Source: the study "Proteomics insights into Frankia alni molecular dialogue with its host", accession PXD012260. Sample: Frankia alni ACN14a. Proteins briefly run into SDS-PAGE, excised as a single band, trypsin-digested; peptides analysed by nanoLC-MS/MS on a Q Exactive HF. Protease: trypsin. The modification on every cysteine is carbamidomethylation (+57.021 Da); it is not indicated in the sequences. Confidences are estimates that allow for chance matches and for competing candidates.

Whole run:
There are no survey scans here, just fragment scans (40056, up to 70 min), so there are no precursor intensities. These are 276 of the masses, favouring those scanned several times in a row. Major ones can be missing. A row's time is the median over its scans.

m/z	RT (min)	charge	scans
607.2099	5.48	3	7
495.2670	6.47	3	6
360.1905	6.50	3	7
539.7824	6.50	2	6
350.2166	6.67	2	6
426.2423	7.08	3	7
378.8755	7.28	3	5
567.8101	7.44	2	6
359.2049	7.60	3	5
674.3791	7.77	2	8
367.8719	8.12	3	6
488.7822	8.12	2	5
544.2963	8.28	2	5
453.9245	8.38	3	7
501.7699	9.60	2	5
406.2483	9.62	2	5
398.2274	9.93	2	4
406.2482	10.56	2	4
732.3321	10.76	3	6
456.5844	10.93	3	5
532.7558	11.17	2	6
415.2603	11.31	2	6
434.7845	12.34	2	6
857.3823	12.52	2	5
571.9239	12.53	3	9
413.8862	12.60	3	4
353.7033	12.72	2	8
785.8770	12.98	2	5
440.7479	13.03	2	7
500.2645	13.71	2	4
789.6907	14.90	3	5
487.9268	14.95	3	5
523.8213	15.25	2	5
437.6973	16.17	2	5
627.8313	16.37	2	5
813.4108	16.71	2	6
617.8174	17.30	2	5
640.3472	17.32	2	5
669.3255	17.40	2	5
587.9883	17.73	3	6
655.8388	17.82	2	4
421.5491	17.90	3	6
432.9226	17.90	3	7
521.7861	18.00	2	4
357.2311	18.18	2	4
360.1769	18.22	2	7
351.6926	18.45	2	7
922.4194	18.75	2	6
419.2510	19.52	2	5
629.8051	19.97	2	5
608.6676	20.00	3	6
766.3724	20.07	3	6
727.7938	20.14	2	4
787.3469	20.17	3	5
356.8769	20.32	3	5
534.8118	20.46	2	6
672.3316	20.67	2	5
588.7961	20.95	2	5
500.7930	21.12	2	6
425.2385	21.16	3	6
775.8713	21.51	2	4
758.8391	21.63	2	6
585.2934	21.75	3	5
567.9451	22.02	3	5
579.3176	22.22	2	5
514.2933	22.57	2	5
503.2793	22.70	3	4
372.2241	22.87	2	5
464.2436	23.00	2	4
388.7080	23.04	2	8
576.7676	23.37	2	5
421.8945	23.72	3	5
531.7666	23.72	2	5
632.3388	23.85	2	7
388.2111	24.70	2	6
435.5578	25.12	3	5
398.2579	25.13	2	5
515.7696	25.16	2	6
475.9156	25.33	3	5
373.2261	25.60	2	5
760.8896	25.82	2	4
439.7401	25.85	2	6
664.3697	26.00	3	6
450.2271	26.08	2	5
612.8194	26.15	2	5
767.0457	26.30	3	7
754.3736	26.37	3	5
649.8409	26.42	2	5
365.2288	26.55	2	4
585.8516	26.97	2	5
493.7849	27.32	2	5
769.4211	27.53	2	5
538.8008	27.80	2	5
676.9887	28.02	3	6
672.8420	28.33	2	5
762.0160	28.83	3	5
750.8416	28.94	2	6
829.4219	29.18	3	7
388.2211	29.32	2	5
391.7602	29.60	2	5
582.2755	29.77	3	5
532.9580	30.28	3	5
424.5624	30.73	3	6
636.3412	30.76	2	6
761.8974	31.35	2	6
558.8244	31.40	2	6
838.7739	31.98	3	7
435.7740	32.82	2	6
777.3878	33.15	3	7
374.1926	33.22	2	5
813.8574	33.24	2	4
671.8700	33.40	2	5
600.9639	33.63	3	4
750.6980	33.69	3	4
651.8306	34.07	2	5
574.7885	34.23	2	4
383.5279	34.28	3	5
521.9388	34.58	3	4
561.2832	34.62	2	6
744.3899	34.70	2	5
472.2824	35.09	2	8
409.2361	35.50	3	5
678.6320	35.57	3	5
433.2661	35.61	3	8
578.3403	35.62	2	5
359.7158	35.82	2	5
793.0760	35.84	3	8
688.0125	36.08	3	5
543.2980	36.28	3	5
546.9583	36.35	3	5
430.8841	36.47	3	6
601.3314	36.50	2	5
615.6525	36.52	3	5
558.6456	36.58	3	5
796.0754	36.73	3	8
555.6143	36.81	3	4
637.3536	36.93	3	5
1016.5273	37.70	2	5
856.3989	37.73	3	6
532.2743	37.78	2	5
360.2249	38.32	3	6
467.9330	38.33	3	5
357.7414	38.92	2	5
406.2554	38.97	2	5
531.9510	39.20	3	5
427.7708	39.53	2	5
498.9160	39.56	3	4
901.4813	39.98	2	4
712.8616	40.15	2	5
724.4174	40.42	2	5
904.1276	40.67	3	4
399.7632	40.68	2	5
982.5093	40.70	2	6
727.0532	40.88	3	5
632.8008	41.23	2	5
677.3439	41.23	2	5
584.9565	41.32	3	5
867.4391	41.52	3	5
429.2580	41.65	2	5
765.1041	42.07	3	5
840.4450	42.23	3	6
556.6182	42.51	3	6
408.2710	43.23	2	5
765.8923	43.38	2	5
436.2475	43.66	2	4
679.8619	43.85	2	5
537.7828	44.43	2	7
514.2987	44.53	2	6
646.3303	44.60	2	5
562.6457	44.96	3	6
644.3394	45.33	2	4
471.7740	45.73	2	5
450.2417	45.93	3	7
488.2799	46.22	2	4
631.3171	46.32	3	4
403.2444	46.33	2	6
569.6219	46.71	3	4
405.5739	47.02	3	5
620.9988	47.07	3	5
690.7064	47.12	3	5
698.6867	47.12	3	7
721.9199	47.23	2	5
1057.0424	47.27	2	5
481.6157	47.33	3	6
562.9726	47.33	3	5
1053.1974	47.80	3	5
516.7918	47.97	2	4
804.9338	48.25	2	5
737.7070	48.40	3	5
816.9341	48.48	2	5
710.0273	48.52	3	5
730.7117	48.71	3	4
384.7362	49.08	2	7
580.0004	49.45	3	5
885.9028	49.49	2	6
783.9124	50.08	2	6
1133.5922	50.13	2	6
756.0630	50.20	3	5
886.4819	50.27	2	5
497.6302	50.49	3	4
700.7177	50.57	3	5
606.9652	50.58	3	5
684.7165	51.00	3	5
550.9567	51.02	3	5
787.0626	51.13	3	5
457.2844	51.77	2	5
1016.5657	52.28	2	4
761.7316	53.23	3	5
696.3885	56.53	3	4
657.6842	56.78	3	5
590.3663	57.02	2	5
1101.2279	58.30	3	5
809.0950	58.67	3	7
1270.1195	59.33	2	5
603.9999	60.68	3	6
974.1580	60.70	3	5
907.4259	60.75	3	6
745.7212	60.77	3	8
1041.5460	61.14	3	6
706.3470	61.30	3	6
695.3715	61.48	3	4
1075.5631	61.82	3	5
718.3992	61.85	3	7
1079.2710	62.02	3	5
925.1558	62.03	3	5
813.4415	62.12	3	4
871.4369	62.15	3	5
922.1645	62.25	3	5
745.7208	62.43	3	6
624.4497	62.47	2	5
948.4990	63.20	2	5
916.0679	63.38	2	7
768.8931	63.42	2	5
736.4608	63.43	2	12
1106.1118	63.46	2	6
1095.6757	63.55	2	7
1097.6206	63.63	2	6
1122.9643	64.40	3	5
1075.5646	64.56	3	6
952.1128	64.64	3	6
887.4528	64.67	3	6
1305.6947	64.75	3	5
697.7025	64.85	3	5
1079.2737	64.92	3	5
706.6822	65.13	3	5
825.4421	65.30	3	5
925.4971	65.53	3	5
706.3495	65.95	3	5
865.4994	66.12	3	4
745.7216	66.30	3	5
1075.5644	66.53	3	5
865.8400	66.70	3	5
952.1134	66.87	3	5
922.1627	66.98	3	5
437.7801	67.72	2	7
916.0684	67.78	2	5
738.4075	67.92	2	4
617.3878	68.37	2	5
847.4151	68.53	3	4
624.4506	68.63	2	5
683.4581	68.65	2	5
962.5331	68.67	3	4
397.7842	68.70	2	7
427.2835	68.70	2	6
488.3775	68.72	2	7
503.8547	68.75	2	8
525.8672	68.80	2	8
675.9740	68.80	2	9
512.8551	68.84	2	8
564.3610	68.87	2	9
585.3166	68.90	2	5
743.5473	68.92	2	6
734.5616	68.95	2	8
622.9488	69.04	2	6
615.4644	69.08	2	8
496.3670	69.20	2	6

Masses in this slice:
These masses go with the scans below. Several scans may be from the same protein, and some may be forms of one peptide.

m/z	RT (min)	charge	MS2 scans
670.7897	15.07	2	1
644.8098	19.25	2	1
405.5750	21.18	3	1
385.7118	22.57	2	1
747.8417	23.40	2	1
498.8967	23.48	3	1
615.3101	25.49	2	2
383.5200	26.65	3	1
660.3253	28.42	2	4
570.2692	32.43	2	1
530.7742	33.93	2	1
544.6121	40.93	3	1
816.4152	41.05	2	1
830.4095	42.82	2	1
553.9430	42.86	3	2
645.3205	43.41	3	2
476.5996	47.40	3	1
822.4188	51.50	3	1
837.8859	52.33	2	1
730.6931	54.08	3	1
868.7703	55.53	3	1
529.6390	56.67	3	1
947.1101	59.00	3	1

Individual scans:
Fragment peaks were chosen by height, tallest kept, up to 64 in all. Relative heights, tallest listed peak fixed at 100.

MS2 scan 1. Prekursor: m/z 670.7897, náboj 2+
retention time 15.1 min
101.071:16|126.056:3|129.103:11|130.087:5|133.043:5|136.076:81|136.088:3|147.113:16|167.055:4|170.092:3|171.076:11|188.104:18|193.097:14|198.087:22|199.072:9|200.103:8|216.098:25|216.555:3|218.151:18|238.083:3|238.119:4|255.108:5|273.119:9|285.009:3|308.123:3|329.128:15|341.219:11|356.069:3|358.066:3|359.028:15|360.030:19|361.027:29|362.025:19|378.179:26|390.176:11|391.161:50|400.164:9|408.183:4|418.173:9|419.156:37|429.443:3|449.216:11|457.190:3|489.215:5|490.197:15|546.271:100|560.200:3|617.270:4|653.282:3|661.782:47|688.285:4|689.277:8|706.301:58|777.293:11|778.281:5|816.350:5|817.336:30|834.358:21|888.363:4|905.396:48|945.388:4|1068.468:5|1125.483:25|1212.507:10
Identified fragments: 147.113 y1+; 218.151 y2+; 378.179 y3+; 449.216 y4+; 546.271 y5+; 706.301 y6+; 834.358 y7+; 905.396 y8+; 1068.468 y9+; 1125.483 y10+; 1212.507 y11+; 216.098 b2+; 273.119 b3+; 129.103 y1-H2O+; 130.087 y1-NH3+; 689.277 y6-NH3+; 817.336 y7-NH3+; 888.363 y8-NH3+; 198.087 b2-H2O+; 199.072 b2-NH3+; 255.108 b3-H2O+; 418.173 b4-H2O+; 419.156 b4-NH3+; 490.197 b5-NH3+; 617.270 b6-H2O+; 777.293 b7-H2O+; 778.281 b7-NH3+; 945.388 b9-H2O+; 101.071 a1+; 188.104 a2+; 661.782 parent-H2O++; 200.103 AQ internal; 308.123 SGY internal; 329.128 CPA internal; 400.164 PACA internal; 457.190 AQCP internal; 133.043 imm. C(cam); 136.076 imm. Y
Peptide candidates:
1. QSGYAQCPACAK, firm
Protein: Band 7 domain-containing protein (FRAAL3150, Q0RL11)

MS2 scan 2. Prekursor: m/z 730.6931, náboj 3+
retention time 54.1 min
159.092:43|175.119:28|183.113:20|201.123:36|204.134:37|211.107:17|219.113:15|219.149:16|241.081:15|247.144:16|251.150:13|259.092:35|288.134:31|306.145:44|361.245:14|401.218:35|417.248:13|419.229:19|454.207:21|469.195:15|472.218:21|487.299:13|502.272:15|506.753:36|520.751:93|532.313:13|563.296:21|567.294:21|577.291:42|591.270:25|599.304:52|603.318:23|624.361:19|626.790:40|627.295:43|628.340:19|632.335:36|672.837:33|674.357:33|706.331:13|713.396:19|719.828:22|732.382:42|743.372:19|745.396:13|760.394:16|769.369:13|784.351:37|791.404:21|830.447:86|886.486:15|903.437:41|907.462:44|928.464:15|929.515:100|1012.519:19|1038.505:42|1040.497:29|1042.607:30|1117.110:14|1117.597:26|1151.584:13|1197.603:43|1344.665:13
Identified fragments: 175.119 y1+; 401.218 y3+; 628.340 y6+; 791.404 y7+; 928.464 y8+; 1197.603 y11+; 599.304 y11++; 1344.665 y12+; 672.837 y12++; 211.107 b2-H2O+; 469.195 b4-H2O+; 201.123 a2+
Peptide candidates:
1. EVEEIFVFPATHYVAGPER, good
Protein: UvrABC system protein B (uvrB, Q0RGY6)

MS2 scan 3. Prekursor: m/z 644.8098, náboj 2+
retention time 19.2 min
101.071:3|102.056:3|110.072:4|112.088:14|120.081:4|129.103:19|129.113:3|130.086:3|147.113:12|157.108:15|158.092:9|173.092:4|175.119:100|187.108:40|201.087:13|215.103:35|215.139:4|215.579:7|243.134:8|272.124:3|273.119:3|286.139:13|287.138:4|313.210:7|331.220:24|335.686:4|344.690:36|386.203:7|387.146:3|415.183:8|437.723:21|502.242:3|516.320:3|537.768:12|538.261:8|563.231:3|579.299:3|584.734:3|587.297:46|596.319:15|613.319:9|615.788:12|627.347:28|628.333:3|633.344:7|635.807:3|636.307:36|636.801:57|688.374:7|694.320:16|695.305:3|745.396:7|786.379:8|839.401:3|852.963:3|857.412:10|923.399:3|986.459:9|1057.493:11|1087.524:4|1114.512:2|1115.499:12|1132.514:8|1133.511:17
Identified fragments: 175.119 y1+; 331.220 y2+; 688.374 y5+; 344.690 y5++; 437.723 y7++; 502.242 y8++; 537.768 y9++; 587.297 y10++; 215.103 b2+; 286.139 b3+; 415.183 b4+; 157.108 y1-H2O+; 158.092 y1-NH3+; 313.210 y2-H2O+; 335.686 y5-H2O++; 786.379 y6-NH3+; 857.412 y7-NH3+; 986.459 y8-NH3+; 1057.493 y9-NH3+; 187.108 a2+; 635.807 parent-H2O++; 173.092 AE-CO internal; 201.087 AE internal; 272.124 AEA internal; 102.056 imm. E; 112.088 imm. R-NH3; 129.113 imm. R
Peptide candidates:
1. DVAEADEVERR, firm
Protein: Integral membrane protein (FRAAL0036, Q0RUM0)

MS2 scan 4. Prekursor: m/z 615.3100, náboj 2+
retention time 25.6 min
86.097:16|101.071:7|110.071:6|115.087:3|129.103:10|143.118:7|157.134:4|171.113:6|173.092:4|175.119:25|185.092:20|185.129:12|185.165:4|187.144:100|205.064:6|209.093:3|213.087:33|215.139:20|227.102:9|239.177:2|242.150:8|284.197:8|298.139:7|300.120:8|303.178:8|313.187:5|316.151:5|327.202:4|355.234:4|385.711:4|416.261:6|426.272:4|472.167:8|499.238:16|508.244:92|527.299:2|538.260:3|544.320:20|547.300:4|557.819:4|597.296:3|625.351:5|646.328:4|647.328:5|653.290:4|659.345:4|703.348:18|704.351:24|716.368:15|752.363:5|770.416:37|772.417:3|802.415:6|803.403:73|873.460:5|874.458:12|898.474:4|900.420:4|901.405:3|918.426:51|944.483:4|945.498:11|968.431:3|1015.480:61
Identified fragments: 175.119 y1+; 303.178 y2+; 416.261 y3+; 544.320 y4+; 659.345 y5+; 716.368 y6+; 803.403 y7+; 918.426 y8+; 1015.480 y9+; 508.244 y9++; 215.139 b2+; 527.299 y4-NH3+; 900.420 y8-H2O+; 901.405 y8-NH3+; 499.238 y9-H2O++; 187.144 a2+; 284.197 a3+; 185.092 PD-CO internal; 213.087 PD internal; 242.150 QL internal; 300.120 PDS internal; 472.167 PDSGD internal; 86.097 imm. L/I; 101.071 imm. Q
Peptide candidates:
1. TLPDSGDQLQR, firm
Protein: Integral membrane protein (FRAAL0036, Q0RUM0)
Likely interfering peptide: LAVAAVGGSQQAR, charge 2, m/z 614.34; its peaks: 185.129 b2+; 355.234 b4+; 426.272 b5+; 646.328 y6+; 703.348 y7+; 802.415 y8+; 873.460 y9+

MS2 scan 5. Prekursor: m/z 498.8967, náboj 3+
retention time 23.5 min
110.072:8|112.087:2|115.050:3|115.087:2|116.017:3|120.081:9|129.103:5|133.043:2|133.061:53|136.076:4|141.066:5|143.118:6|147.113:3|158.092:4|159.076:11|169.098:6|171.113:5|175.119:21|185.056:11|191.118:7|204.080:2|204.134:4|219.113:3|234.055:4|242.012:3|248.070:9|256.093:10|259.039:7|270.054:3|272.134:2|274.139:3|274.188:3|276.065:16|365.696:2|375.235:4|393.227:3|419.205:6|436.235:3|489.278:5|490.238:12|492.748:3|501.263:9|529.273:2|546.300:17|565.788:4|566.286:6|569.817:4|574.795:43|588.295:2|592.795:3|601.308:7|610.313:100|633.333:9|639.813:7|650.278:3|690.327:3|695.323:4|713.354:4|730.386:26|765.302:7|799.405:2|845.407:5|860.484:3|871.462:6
Identified fragments: 175.119 y1+; 274.188 y2+; 375.235 y3+; 489.278 y4+; 546.300 y5+; 633.333 y6+; 730.386 y7+; 365.696 y7++; 845.407 y8+; 501.263 y9++; 574.795 y10++; 610.313 y11++; 690.327 y12++; 276.065 b2+; 650.278 b5+; 765.302 b6+; 158.092 y1-NH3+; 529.273 y5-NH3+; 713.354 y7-NH3+; 492.748 y9-NH3++; 565.788 y10-H2O++; 566.286 y10-NH3++; 601.308 y11-H2O++; 248.070 a2+; 191.118 AF-CO internal; 219.113 AF internal; 272.134 RD internal; 419.205 FRD internal; 490.238 AFRD internal; 112.087 imm. R-NH3; 120.081 imm. F; 133.043 imm. C(cam)
Peptide candidates:
1. DCAFRDPSGNTVR, firm
Protein: Lyase (FRAAL2073, Q0RP13)

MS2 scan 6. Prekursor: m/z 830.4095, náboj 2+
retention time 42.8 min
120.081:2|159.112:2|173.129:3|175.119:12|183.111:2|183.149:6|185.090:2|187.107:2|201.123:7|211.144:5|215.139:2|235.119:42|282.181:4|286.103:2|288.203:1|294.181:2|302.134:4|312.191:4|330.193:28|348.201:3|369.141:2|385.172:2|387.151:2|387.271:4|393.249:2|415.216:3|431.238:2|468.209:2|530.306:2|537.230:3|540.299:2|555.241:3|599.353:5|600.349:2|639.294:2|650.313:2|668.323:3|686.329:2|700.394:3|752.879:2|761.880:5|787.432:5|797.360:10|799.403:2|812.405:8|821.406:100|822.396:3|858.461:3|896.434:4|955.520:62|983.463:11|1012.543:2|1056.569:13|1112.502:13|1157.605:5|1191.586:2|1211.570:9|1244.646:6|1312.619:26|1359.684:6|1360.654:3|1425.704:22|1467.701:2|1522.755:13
Identified fragments: 175.119 y1+; 639.294 y5+; 797.360 y7+; 896.434 y8+; 983.463 y9+; 1112.502 y10+; 1211.570 y11+; 1312.619 y12+; 1425.704 y13+; 1522.755 y14+; 761.880 y14++; 235.119 b2+; 348.201 b3+; 752.879 y14-H2O++; 330.193 b3-H2O+; 431.238 b4-H2O+; 530.306 b5-H2O+; 1191.586 b12-H2O+; 1467.701 b14-H2O+; 821.406 parent-H2O++; 159.112 SV-CO internal; 183.149 PL-CO internal; 187.107 SV internal; 211.144 PL internal; 215.139 LT internal; 294.181 PLT-H2O internal; 312.191 PLT internal; 540.299 PLTVE internal; 120.081 imm. F
Peptide candidates:
1. HPLTVESVGTGMFER, firm
Protein: Diterpenoid dioxygenase (ditF, Q0RK23)
Likely interfering peptide: LSVDSTTPASTPDVLR, charge 2, m/z 829.93; its peaks: 201.123 b2+; 288.203 y2+; 387.271 y3+; 415.216 b4+; 599.353 y5+; 700.394 y6+; 787.432 y7+; 858.461 y8+; 955.520 y9+; 1056.569 y10+; 1244.646 y12+

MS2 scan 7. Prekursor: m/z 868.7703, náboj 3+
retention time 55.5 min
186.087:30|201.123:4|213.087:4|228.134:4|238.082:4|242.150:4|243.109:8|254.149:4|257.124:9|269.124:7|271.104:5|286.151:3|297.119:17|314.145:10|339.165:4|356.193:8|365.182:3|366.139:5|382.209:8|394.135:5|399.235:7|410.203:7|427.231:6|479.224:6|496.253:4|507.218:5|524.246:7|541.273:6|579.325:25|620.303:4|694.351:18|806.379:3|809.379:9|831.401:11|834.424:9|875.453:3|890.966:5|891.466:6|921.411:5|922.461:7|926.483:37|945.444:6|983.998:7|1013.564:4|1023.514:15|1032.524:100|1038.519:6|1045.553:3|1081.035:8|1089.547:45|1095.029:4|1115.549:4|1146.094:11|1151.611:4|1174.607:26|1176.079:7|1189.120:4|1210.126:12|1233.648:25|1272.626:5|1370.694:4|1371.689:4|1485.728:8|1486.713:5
Identified fragments: 579.325 y5+; 694.351 y6+; 809.379 y7+; 922.461 y8+; 1023.514 y9+; 1233.648 y11+; 834.424 y14++; 890.966 y15++; 926.483 y16++; 983.998 y17++; 1032.524 y18++; 1089.547 y19++; 1146.094 y20++; 1174.607 y21++; 1210.126 y22++; 186.087 b2+; 257.124 b3+; 314.145 b4+; 427.231 b5+; 541.273 b6+; 1095.029 b20++; 286.151 y3-NH3+; 399.235 y4-NH3+; 339.165 y6-NH3++; 1081.035 y19-NH3++; 297.119 b4-NH3+; 410.203 b5-NH3+; 524.246 b6-NH3+; 806.379 b9-H2O+; 213.087 PD internal; 228.134 LN internal; 242.150 AGL internal; 243.109 NAG internal; 356.193 NAGL internal; 382.209 GLNP internal; 891.466 y15++ iso1
Peptide candidates:
1. ANAGLNPDAIYRDPLTLDDYLGAR, firm
Protein: Diterpenoid dioxygenase (ditF, Q0RK23)

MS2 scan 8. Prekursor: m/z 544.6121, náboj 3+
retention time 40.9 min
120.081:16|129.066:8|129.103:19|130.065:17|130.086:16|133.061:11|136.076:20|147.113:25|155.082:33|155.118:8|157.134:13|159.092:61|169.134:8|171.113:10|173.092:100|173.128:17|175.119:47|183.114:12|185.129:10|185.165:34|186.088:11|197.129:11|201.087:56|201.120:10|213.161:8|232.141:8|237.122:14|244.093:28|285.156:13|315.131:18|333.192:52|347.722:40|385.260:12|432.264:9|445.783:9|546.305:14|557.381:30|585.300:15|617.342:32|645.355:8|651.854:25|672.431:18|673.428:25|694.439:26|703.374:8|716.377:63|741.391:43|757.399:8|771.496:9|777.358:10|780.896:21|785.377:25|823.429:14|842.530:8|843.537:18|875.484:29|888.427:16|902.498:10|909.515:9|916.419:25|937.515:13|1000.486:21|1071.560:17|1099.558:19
Identified fragments: 147.113 y1+; 333.192 y2+; 432.264 y3+; 546.305 y4+; 617.342 y5+; 651.854 y11++; 716.377 y12++; 780.896 y13++; 201.087 b2+; 585.300 b5+; 785.377 b7+; 916.419 b8+; 129.103 y1-H2O+; 130.086 y1-NH3+; 173.092 a2+; 888.427 a8+; 285.156 VAN internal; 159.092 imm. W
Peptide candidates:
1. AEEVRAEMVANVWK, firm
Protein: Biotin carboxyl carrier protein (FRAAL6005, Q0RD44)
Likely interfering peptide: LRLENDPVHGLVLR, charge 3, m/z 544.32; its peaks: 175.119 y1+; 557.381 y5+; 694.439 y6+; 741.391 b6+; 937.515 b8+

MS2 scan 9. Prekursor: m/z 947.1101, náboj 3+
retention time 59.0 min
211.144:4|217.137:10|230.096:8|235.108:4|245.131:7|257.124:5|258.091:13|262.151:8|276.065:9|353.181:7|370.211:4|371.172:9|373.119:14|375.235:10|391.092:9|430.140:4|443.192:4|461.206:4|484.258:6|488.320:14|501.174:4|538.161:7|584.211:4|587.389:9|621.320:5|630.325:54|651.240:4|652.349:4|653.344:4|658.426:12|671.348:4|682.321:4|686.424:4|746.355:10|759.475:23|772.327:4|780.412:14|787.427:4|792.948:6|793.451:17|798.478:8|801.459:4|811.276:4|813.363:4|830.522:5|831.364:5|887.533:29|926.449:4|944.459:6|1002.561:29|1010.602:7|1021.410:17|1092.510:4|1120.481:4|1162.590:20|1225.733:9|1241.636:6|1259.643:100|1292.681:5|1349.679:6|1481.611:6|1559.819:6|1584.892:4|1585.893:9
Identified fragments: 262.151 y2+; 375.235 y3+; 488.320 y4+; 587.389 y5+; 658.426 y6+; 759.475 y7+; 887.533 y9+; 1002.561 y10+; 1162.590 y11+; 1259.643 y12+; 630.325 y12++; 245.131 b2+; 461.206 b4+; 671.348 b6+; 944.459 b8+; 1481.611 b12+; 1241.636 y12-H2O+; 621.320 y12-H2O++; 443.192 b4-H2O+; 813.363 b7-H2O+; 926.449 b8-H2O+; 217.137 a2+; 211.144 PL internal; 230.096 PC-CO internal; 258.091 PC internal; 276.065 DC internal; 373.119 PCD internal; 391.092 DCD internal; 430.140 PCDG internal; 484.258 PLCL internal; 501.174 PCDGA internal; 538.161 FDCD internal; 746.355 PLCLFD internal
Peptide candidates:
1. MISEPLCLFDCDVPCDGATAVIISR, firm
Protein: Diterpenoid dioxygenase (ditF, Q0RK23)

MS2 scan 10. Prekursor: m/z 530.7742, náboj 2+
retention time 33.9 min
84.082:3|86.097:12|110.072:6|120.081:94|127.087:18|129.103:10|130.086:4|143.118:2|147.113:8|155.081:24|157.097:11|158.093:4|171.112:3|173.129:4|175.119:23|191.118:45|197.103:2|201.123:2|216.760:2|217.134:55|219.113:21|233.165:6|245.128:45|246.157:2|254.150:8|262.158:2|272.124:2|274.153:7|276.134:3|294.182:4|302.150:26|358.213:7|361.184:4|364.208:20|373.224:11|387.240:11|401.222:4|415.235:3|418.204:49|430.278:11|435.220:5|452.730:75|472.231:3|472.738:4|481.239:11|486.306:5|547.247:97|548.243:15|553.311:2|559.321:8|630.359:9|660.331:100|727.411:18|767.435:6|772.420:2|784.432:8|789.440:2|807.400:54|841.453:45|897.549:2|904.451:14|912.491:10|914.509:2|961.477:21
Identified fragments: 175.119 y1+; 361.184 y3+; 418.204 y4+; 547.247 y5+; 660.331 y6+; 807.400 y7+; 904.451 y8+; 452.730 y8++; 961.477 y9+; 481.239 y9++; 157.097 b2+; 254.150 b3+; 401.222 b4+; 158.093 y1-NH3+; 472.231 y9-H2O++; 129.103 a2+; 373.224 a4+; 127.087 GP-CO internal; 155.081 GP internal; 217.134 PF-CO internal; 245.128 PF internal; 302.150 GPF internal; 358.213 PFI internal; 415.235 GPFI internal; 86.097 imm. L/I; 120.081 imm. F
Peptide candidates:
1. VGPFIEGGER, firm
Protein: Diterpenoid dioxygenase (ditF, Q0RK23)

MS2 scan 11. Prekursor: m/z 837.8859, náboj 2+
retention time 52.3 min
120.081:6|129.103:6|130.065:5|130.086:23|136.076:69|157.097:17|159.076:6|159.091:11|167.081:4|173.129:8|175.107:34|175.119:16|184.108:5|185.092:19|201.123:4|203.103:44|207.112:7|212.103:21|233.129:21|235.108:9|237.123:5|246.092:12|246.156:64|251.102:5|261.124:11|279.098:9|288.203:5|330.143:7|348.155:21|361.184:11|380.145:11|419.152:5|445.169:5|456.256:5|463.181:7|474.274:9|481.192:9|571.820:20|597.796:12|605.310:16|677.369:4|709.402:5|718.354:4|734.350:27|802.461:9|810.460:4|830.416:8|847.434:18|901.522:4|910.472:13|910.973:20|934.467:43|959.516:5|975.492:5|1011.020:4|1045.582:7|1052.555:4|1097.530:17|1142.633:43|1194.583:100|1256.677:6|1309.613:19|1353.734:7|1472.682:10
Identified fragments: 175.119 y1+; 246.156 y2+; 361.184 y3+; 605.310 y5+; 734.350 y6+; 847.434 y7+; 934.467 y8+; 1097.530 y9+; 1194.583 y10+; 597.796 y10++; 1309.613 y11+; 1472.682 y12+; 203.103 b2+; 481.192 b4+; 456.256 y4-H2O+; 830.416 y7-NH3+; 185.092 b2-H2O+; 348.155 b3-H2O+; 463.181 b4-H2O+; 175.107 a2+; 173.129 SI-CO internal; 201.123 SI internal; 233.129 PY-CO internal; 251.102 YS internal; 261.124 PY internal; 279.098 YD internal; 380.145 TYD internal; 136.076 imm. Y
Peptide candidates:
1. TTYDPYSIEMIDAR, firm
Protein: Integral membrane protein (FRAAL0036, Q0RUM0)

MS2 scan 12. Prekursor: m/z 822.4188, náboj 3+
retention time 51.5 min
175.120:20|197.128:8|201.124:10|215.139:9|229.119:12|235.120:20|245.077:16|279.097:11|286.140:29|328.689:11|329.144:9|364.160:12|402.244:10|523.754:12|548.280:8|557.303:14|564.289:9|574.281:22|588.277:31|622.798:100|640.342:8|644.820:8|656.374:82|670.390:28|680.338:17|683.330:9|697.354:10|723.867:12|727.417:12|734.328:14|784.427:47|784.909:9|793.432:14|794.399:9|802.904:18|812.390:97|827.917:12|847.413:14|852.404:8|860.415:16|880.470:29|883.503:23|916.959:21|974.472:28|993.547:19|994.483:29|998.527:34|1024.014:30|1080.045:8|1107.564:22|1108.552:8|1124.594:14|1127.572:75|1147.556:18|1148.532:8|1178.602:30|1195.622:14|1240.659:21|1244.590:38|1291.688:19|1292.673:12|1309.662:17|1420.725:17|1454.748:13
Identified fragments: nothing assigned
Peptide candidates: none found

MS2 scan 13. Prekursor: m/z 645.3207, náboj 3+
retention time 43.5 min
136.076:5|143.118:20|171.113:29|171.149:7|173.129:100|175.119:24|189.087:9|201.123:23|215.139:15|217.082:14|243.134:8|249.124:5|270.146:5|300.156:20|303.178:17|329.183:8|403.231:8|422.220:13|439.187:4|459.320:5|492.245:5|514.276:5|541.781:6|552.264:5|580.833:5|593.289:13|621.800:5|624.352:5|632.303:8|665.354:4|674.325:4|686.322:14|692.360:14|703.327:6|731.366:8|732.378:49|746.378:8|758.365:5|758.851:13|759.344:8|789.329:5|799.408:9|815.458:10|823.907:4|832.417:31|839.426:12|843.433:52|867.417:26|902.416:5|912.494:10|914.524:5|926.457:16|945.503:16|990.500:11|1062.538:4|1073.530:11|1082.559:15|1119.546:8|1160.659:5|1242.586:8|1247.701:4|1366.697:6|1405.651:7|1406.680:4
Identified fragments: 175.119 y1+; 403.231 y3+; 632.303 y5+; 731.366 y6+; 832.417 y7+; 945.503 y8+; 1082.559 y9+; 541.781 y9++; 1242.586 y10+; 621.800 y10++; 1405.651 y11+; 703.327 y11++; 823.907 y13++; 867.417 y14++; 201.123 b2+; 692.360 b6+; 758.365 y12-H2O++; 758.851 y12-NH3++; 270.146 b3-H2O+; 593.289 b10-H2O++; 173.129 a2+; 215.139 IT internal; 329.183 SLQ internal; 492.245 SLQY internal; 136.076 imm. Y
Peptide candidates:
1. TVSLQYCHITVNDLDR, firm
Protein: Lyase (FRAAL2073, Q0RP13)

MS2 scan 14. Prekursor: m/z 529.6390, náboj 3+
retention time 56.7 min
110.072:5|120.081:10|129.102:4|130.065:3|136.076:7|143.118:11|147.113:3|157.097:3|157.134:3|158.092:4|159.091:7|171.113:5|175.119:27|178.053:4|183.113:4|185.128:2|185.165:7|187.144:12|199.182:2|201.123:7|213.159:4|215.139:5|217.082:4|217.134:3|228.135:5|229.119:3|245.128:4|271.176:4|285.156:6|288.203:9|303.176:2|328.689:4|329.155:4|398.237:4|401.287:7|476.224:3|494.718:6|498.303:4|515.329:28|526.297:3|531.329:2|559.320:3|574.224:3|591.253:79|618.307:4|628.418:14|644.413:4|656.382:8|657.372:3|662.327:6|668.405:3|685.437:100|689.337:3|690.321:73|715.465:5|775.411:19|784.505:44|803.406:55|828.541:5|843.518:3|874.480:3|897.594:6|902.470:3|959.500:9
Identified fragments: 175.119 y1+; 288.203 y2+; 401.287 y3+; 515.329 y4+; 628.418 y5+; 685.437 y6+; 784.505 y7+; 897.594 y8+; 329.155 b3+; 476.224 b4+; 591.253 b5+; 690.321 b6+; 803.406 b7+; 902.470 b8+; 959.500 b9+; 158.092 y1-NH3+; 271.176 y2-NH3+; 498.303 y4-NH3+; 668.405 y6-NH3+; 574.224 b5-NH3+; 662.327 a6+; 775.411 a7+; 874.480 a8+; 129.102 VG-CO internal; 143.118 GI-CO internal; 157.097 VG internal; 171.113 GI internal; 185.165 VL-CO internal; 213.159 VL internal; 228.135 IN internal; 285.156 GIN internal; 398.237 GINL internal; 120.081 imm. F
Peptide candidates:
1. RGDFDVLVGINLLR, firm
Protein: UvrABC system protein B (uvrB, Q0RGY6)

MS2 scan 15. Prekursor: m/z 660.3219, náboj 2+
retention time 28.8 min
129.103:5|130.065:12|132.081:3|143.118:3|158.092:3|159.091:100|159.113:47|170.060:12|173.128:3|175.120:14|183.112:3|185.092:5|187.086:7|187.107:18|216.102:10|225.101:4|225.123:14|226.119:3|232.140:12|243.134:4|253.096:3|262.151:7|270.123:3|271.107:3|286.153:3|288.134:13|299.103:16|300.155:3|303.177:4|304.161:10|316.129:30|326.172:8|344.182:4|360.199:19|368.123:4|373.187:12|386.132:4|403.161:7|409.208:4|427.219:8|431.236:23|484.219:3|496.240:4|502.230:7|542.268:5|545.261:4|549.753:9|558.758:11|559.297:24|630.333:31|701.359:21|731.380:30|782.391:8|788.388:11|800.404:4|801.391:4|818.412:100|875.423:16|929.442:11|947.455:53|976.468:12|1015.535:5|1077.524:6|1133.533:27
Identified fragments: 175.120 y1+; 232.140 y2+; 303.177 y3+; 360.199 y4+; 431.236 y5+; 559.297 y6+; 630.333 y7+; 731.380 y8+; 818.412 y9+; 947.455 y10+; 1133.533 y11+; 187.107 b2+; 373.187 b3+; 502.230 b4+; 158.092 y1-NH3+; 286.153 y3-NH3+; 542.268 y6-NH3+; 800.404 y9-H2O+; 801.391 y9-NH3+; 929.442 y10-H2O+; 558.758 y11-NH3++; 484.219 b4-H2O+; 159.113 a2+; 288.134 WE-CO internal; 316.129 WE internal; 403.161 WES internal; 159.091 imm. W
Peptide candidates:
1. SVWESTAQAGAGR, firm
Protein: Diterpenoid dioxygenase (ditF, Q0RK23)

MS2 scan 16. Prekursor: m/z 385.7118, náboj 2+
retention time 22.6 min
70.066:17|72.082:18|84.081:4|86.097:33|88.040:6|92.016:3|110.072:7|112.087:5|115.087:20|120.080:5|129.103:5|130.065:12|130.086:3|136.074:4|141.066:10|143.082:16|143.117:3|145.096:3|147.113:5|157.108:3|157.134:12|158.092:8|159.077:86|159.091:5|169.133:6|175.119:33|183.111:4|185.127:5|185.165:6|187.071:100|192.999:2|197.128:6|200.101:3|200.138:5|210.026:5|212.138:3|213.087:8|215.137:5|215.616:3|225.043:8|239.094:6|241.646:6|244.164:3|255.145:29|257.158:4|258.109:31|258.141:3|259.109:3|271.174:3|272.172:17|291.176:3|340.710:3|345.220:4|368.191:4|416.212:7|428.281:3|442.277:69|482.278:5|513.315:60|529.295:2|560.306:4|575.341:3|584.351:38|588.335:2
Identified fragments: 175.119 y1+; 272.172 y2+; 442.277 y4+; 513.315 y5+; 257.158 y5++; 584.351 y6+; 187.071 b2+; 258.109 b3+; 157.108 y1-H2O+; 158.092 y1-NH3+; 255.145 y2-NH3+; 88.040 a1+; 159.077 a2+; 115.087 AA-CO internal; 143.082 AA internal; 200.101 AAG internal; 70.066 imm. P; 86.097 imm. L/I; 112.087 imm. R-NH3
Peptide candidates:
1. DAAAGLPR, firm
Protein: Diterpenoid dioxygenase (ditF, Q0RK23)

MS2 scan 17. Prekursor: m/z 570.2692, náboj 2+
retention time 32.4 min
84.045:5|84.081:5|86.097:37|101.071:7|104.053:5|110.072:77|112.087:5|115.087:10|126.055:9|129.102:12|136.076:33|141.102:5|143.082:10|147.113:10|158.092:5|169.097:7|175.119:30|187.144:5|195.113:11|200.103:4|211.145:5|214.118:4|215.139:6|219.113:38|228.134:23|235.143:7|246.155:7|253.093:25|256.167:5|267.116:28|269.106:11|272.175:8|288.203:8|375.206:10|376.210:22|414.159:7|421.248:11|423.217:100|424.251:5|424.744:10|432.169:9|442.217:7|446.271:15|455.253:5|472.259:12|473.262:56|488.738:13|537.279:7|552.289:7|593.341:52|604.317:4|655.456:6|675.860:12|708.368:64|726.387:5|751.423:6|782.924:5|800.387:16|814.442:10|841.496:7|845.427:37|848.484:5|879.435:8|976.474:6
Identified fragments: 175.119 y1+; 446.271 y4+; 593.341 y5+; 708.368 y6+; 845.427 y7+; 423.217 y7++; 976.474 y8+; 488.738 y8++; 432.169 b3+; 158.092 y1-NH3+; 414.159 b3-H2O+; 267.116 a2+; 187.144 LT-CO internal; 215.139 LT internal; 253.093 HD internal; 269.106 MH internal; 86.097 imm. L/I; 104.053 imm. M; 110.072 imm. H; 112.087 imm. R-NH3; 136.076 imm. Y
Peptide candidates:
1. YMHDFGLTR, firm
Protein: Diterpenoid dioxygenase (ditF, Q0RK23)

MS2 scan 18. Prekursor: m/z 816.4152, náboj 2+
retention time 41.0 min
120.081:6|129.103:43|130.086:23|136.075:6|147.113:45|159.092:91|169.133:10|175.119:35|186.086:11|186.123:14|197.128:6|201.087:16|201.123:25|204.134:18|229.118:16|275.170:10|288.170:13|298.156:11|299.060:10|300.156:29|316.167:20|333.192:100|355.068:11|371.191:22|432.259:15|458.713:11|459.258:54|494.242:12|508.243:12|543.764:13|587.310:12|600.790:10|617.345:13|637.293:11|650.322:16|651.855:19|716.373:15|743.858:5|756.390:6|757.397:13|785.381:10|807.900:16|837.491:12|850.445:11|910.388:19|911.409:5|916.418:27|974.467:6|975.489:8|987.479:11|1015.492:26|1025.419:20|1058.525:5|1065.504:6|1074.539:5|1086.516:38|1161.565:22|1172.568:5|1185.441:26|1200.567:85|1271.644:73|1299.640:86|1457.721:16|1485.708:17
Same neutral mass as scan 8, at another charge and at about the same time. Recurring here: that scan's b7+, b8+, y1+, y2+, y3+, y5+, y11++ and y12++.
Identified fragments: 147.113 y1+; 333.192 y2+; 432.259 y3+; 617.345 y5+; 651.855 y11++; 716.373 y12++; 201.087 b2+; 785.381 b7+; 916.418 b8+; 458.713 b8++; 1015.492 b9+; 508.243 b9++; 1086.516 b10+; 543.764 b10++; 1200.567 b11+; 600.790 b11++; 1299.640 b12+; 650.322 b12++; 1485.708 b13+; 129.103 y1-H2O+; 130.086 y1-NH3+; 316.167 y2-NH3+; 1058.525 a10+; 1172.568 a11+; 1271.644 a12+; 1457.721 a13+; 807.900 parent-NH3++; 186.086 AN internal; 201.123 EV-CO internal; 229.118 EV internal; 159.092 imm. W
Peptide candidates:
1. AEEVRAEMVANVWK, firm
Protein: Biotin carboxyl carrier protein (FRAAL6005, Q0RD44)
Likely interfering peptide: ADLAVSVCVQGAPGTGK, charge 2, m/z 815.42; its peaks: 204.134 y2+; 300.156 b3+; 371.191 b4+; 459.258 y5+; 587.310 y7+; 974.467 y10+

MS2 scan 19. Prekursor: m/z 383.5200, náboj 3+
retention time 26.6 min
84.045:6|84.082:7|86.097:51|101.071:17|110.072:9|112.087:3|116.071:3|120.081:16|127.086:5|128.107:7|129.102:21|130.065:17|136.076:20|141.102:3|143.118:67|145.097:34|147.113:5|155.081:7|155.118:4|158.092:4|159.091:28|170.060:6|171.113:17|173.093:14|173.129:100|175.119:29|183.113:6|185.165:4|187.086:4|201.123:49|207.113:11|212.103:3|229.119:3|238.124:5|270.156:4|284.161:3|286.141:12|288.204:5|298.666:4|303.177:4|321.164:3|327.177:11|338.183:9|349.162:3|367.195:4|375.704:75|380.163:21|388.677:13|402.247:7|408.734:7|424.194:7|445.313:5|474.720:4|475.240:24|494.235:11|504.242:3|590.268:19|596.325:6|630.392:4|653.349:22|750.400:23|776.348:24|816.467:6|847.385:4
Identified fragments: 175.119 y1+; 338.183 y2+; 475.240 y3+; 238.124 y3++; 590.268 y4+; 776.348 y5+; 388.677 y5++; 847.385 y6+; 424.194 y6++; 474.720 y7++; 201.123 b2+; 158.092 y1-NH3+; 380.163 y5-NH3++; 183.113 b2-H2O+; 284.161 b3-H2O+; 173.129 a2+; 145.097 TA-CO internal; 155.081 TA-H2O internal; 173.093 TA internal; 110.072 imm. H; 112.087 imm. R-NH3; 136.076 imm. Y; 159.091 imm. W
Peptide candidates:
1. TVTAWDHYR, firm
Protein: Integral membrane protein (FRAAL0036, Q0RUM0)
Likely interfering peptide: GLDIPGGHVQR, charge 3, m/z 383.54; its peaks: 171.113 b2+; 286.141 b3+; 303.177 y2+; 402.247 y3+; 596.325 y5+; 653.349 y6+; 750.400 y7+

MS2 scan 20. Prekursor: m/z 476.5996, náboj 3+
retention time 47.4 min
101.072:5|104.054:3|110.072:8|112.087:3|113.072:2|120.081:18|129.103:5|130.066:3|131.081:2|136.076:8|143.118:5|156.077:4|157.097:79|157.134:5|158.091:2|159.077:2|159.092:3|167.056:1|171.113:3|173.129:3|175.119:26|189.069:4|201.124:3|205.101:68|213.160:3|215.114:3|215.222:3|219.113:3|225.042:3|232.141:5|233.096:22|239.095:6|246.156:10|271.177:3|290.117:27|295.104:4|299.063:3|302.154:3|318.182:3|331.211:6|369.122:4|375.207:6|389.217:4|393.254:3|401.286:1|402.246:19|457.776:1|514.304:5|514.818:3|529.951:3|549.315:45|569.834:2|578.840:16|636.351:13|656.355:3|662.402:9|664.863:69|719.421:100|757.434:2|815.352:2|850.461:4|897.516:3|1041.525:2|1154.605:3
Identified fragments: 175.119 y1+; 401.286 y3+; 393.254 y6++; 457.776 y7++; 578.840 y9++; 636.351 y10++; 664.863 y11++; 157.097 b2+; 158.091 y1-NH3+; 271.177 y2-NH3+; 897.516 y7-NH3+; 569.834 y9-H2O++; 656.355 y11-NH3++; 129.103 a2+; 112.087 imm. R-NH3
Peptide candidates:
1. VGDEIERDLLLR, firm
Protein: UvrABC system protein B (uvrB, Q0RGY6)
Likely interfering peptide: TMGLFAVGR, charge 2, m/z 476.26; its peaks: 232.141 y2+; 233.096 b2+; 290.117 b3+; 331.211 y3+; 402.246 y4+; 549.315 y5+; 662.402 y6+; 719.421 y7+; 850.461 y8+

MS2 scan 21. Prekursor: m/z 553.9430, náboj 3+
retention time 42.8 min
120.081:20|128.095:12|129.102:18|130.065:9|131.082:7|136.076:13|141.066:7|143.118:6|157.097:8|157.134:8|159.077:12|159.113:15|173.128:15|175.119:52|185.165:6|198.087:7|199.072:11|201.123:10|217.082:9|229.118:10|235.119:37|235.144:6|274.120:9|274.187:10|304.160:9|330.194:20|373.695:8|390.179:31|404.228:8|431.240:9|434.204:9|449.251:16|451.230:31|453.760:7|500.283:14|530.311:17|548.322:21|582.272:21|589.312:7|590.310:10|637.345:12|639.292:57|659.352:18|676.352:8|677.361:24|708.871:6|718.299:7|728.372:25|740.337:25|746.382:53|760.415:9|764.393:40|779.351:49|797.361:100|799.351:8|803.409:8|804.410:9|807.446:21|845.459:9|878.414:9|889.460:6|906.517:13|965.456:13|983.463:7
Same neutral mass as scan 6, at another charge and at about the same time. Shared peaks include scan 6's b2+, y1+, y5+, y7+ and y9+.
Identified fragments: 175.119 y1+; 304.160 y2+; 451.230 y3+; 582.272 y4+; 639.292 y5+; 740.337 y6+; 797.361 y7+; 983.463 y9+; 235.119 b2+; 449.251 b4+; 548.322 b5+; 677.361 b6+; 764.393 b7+; 434.204 y3-NH3+; 779.351 y7-H2O+; 390.179 y7-H2O++; 878.414 y8-H2O+; 965.456 y9-H2O+; 330.194 b3-H2O+; 431.240 b4-H2O+; 530.311 b5-H2O+; 659.352 b6-H2O+; 746.382 b7-H2O+; 373.695 b7-H2O++; 845.459 b8-H2O+; 129.102 VG-CO internal; 131.082 GT-CO internal; 141.066 GT-H2O internal; 157.097 VG internal; 159.077 GT internal; 173.128 TV-CO internal; 199.072 ES-H2O internal; 201.123 TV internal; 217.082 ES internal; 229.118 VE internal; 120.081 imm. F
Peptide candidates:
1. HPLTVESVGTGMFER, firm
Protein: Diterpenoid dioxygenase (ditF, Q0RK23)

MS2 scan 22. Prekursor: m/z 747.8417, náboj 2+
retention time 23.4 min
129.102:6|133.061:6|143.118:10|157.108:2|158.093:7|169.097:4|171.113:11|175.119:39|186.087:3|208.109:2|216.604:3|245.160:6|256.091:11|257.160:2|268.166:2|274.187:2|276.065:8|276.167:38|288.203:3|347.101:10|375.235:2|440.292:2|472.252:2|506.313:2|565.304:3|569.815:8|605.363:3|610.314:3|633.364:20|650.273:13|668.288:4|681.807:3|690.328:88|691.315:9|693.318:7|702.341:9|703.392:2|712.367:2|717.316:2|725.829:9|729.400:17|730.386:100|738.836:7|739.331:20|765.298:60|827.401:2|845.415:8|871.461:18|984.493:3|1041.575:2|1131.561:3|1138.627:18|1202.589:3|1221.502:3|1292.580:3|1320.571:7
The same neutral mass as scan 5, in a different charge state and at about the same time. The peaks in common include that scan's b6+, y1+, y2+, y3+, y7+, y8+, y11++ and y12++.
Identified fragments: 175.119 y1+; 274.187 y2+; 375.235 y3+; 730.386 y7+; 845.415 y8+; 610.314 y11++; 690.328 y12++; 276.065 b2+; 347.101 b3+; 650.273 b5+; 765.298 b6+; 1221.502 b11+; 1320.571 b12+; 157.108 y1-H2O+; 158.093 y1-NH3+; 257.160 y2-NH3+; 472.252 y4-NH3+; 712.367 y7-H2O+; 827.401 y8-H2O+; 984.493 y9-NH3+; 1131.561 y10-NH3+; 1202.589 y11-NH3+; 738.836 parent-H2O++; 739.331 parent-NH3++
Peptide candidates:
1. DCAFRDPSGNTVR, firm
Protein: Lyase (FRAAL2073, Q0RP13)

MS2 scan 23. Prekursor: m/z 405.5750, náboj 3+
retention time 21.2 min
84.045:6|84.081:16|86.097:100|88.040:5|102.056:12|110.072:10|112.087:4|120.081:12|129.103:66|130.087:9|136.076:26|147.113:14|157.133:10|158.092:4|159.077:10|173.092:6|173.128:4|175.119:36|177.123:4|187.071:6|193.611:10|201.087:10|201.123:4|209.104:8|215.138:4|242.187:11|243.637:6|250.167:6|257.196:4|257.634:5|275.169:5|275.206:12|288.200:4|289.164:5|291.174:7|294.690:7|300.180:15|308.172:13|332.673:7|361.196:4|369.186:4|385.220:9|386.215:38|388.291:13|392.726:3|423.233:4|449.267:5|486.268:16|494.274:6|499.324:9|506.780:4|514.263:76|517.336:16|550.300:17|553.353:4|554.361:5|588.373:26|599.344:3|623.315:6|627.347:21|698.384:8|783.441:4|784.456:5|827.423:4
Identified fragments: 147.113 y1+; 275.206 y2+; 388.291 y3+; 517.336 y4+; 588.373 y5+; 294.690 y5++; 385.220 b3+; 514.263 b4+; 257.634 b4++; 627.347 b5+; 698.384 b6+; 827.423 b7+; 129.103 y1-H2O+; 130.087 y1-NH3+; 257.196 y2-H2O+; 499.324 y4-H2O+; 250.167 y4-H2O++; 486.268 a4+; 173.092 AE-CO internal; 201.087 AE internal; 242.187 LK internal; 84.045 imm. E-H2O; 84.081 imm. K-NH3; 86.097 imm. L/I; 88.040 imm. D; 102.056 imm. E; 112.087 imm. R-NH3
Peptide candidates:
1. LRDEIAELKK, firm
Protein: UvrABC system protein B (uvrB, Q0RGY6)

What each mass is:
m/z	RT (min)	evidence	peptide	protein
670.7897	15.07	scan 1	QSGYAQCPACAK	Band 7 domain-containing protein (Q0RL11)
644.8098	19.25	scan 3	DVAEADEVERR	Integral membrane protein (Q0RUM0)
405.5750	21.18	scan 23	LRDEIAELKK	uvrB
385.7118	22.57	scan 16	DAAAGLPR	ditF
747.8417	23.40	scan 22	DCAFRDPSGNTVR	Lyase (Q0RP13)
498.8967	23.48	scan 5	DCAFRDPSGNTVR	Lyase (Q0RP13)
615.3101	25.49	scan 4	TLPDSGDQLQR	Integral membrane protein (Q0RUM0)
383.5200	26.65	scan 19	TVTAWDHYR	Integral membrane protein (Q0RUM0)
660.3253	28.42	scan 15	SVWESTAQAGAGR	ditF
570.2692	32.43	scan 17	YMHDFGLTR	ditF
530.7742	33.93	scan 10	VGPFIEGGER	ditF
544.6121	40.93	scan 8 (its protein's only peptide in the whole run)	AEEVRAEMVANVWK	Biotin carboxyl carrier protein (Q0RD44) (rests on one peptide)
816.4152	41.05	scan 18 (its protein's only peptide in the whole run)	AEEVRAEMVANVWK	Biotin carboxyl carrier protein (Q0RD44) (rests on one peptide)
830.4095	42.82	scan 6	HPLTVESVGTGMFER	ditF
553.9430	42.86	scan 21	HPLTVESVGTGMFER	ditF
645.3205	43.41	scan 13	TVSLQYCHITVNDLDR	Lyase (Q0RP13)
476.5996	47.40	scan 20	VGDEIERDLLLR	uvrB
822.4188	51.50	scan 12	unassigned	-
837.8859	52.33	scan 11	TTYDPYSIEMIDAR	Integral membrane protein (Q0RUM0)
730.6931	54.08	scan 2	EVEEIFVFPATHYVAGPER	uvrB
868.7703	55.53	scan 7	ANAGLNPDAIYRDPLTLDDYLGAR	ditF
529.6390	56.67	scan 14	RGDFDVLVGINLLR	uvrB
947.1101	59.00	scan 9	MISEPLCLFDCDVPCDGATAVIISR	ditF

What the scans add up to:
- Scans 2, 14, 20 and 23: 4 peptides of UvrABC system protein B (uvrB, Q0RGY6). These scans cover residues 192-203, 265-283, 521-534 and 705-714 of its 725 residues.
- Scans 3, 4, 11 and 19: 4 peptides of Integral membrane protein (FRAAL0036, Q0RUM0). These scans cover residues 190-200, 295-308, 336-344 and 422-432 of its 500 residues.
- Scans 5, 13 and 22: 2 peptides of Lyase (FRAAL2073, Q0RP13). These scans cover residues 2-17 and 117-129 of its 136 residues.
- Scans 6, 7, 9, 10, 15, 16, 17 and 21: 7 peptides of Diterpenoid dioxygenase (ditF, Q0RK23). These scans cover residues 118-130, 166-174, 186-234, 236-258 and 318-327 of its 395 residues.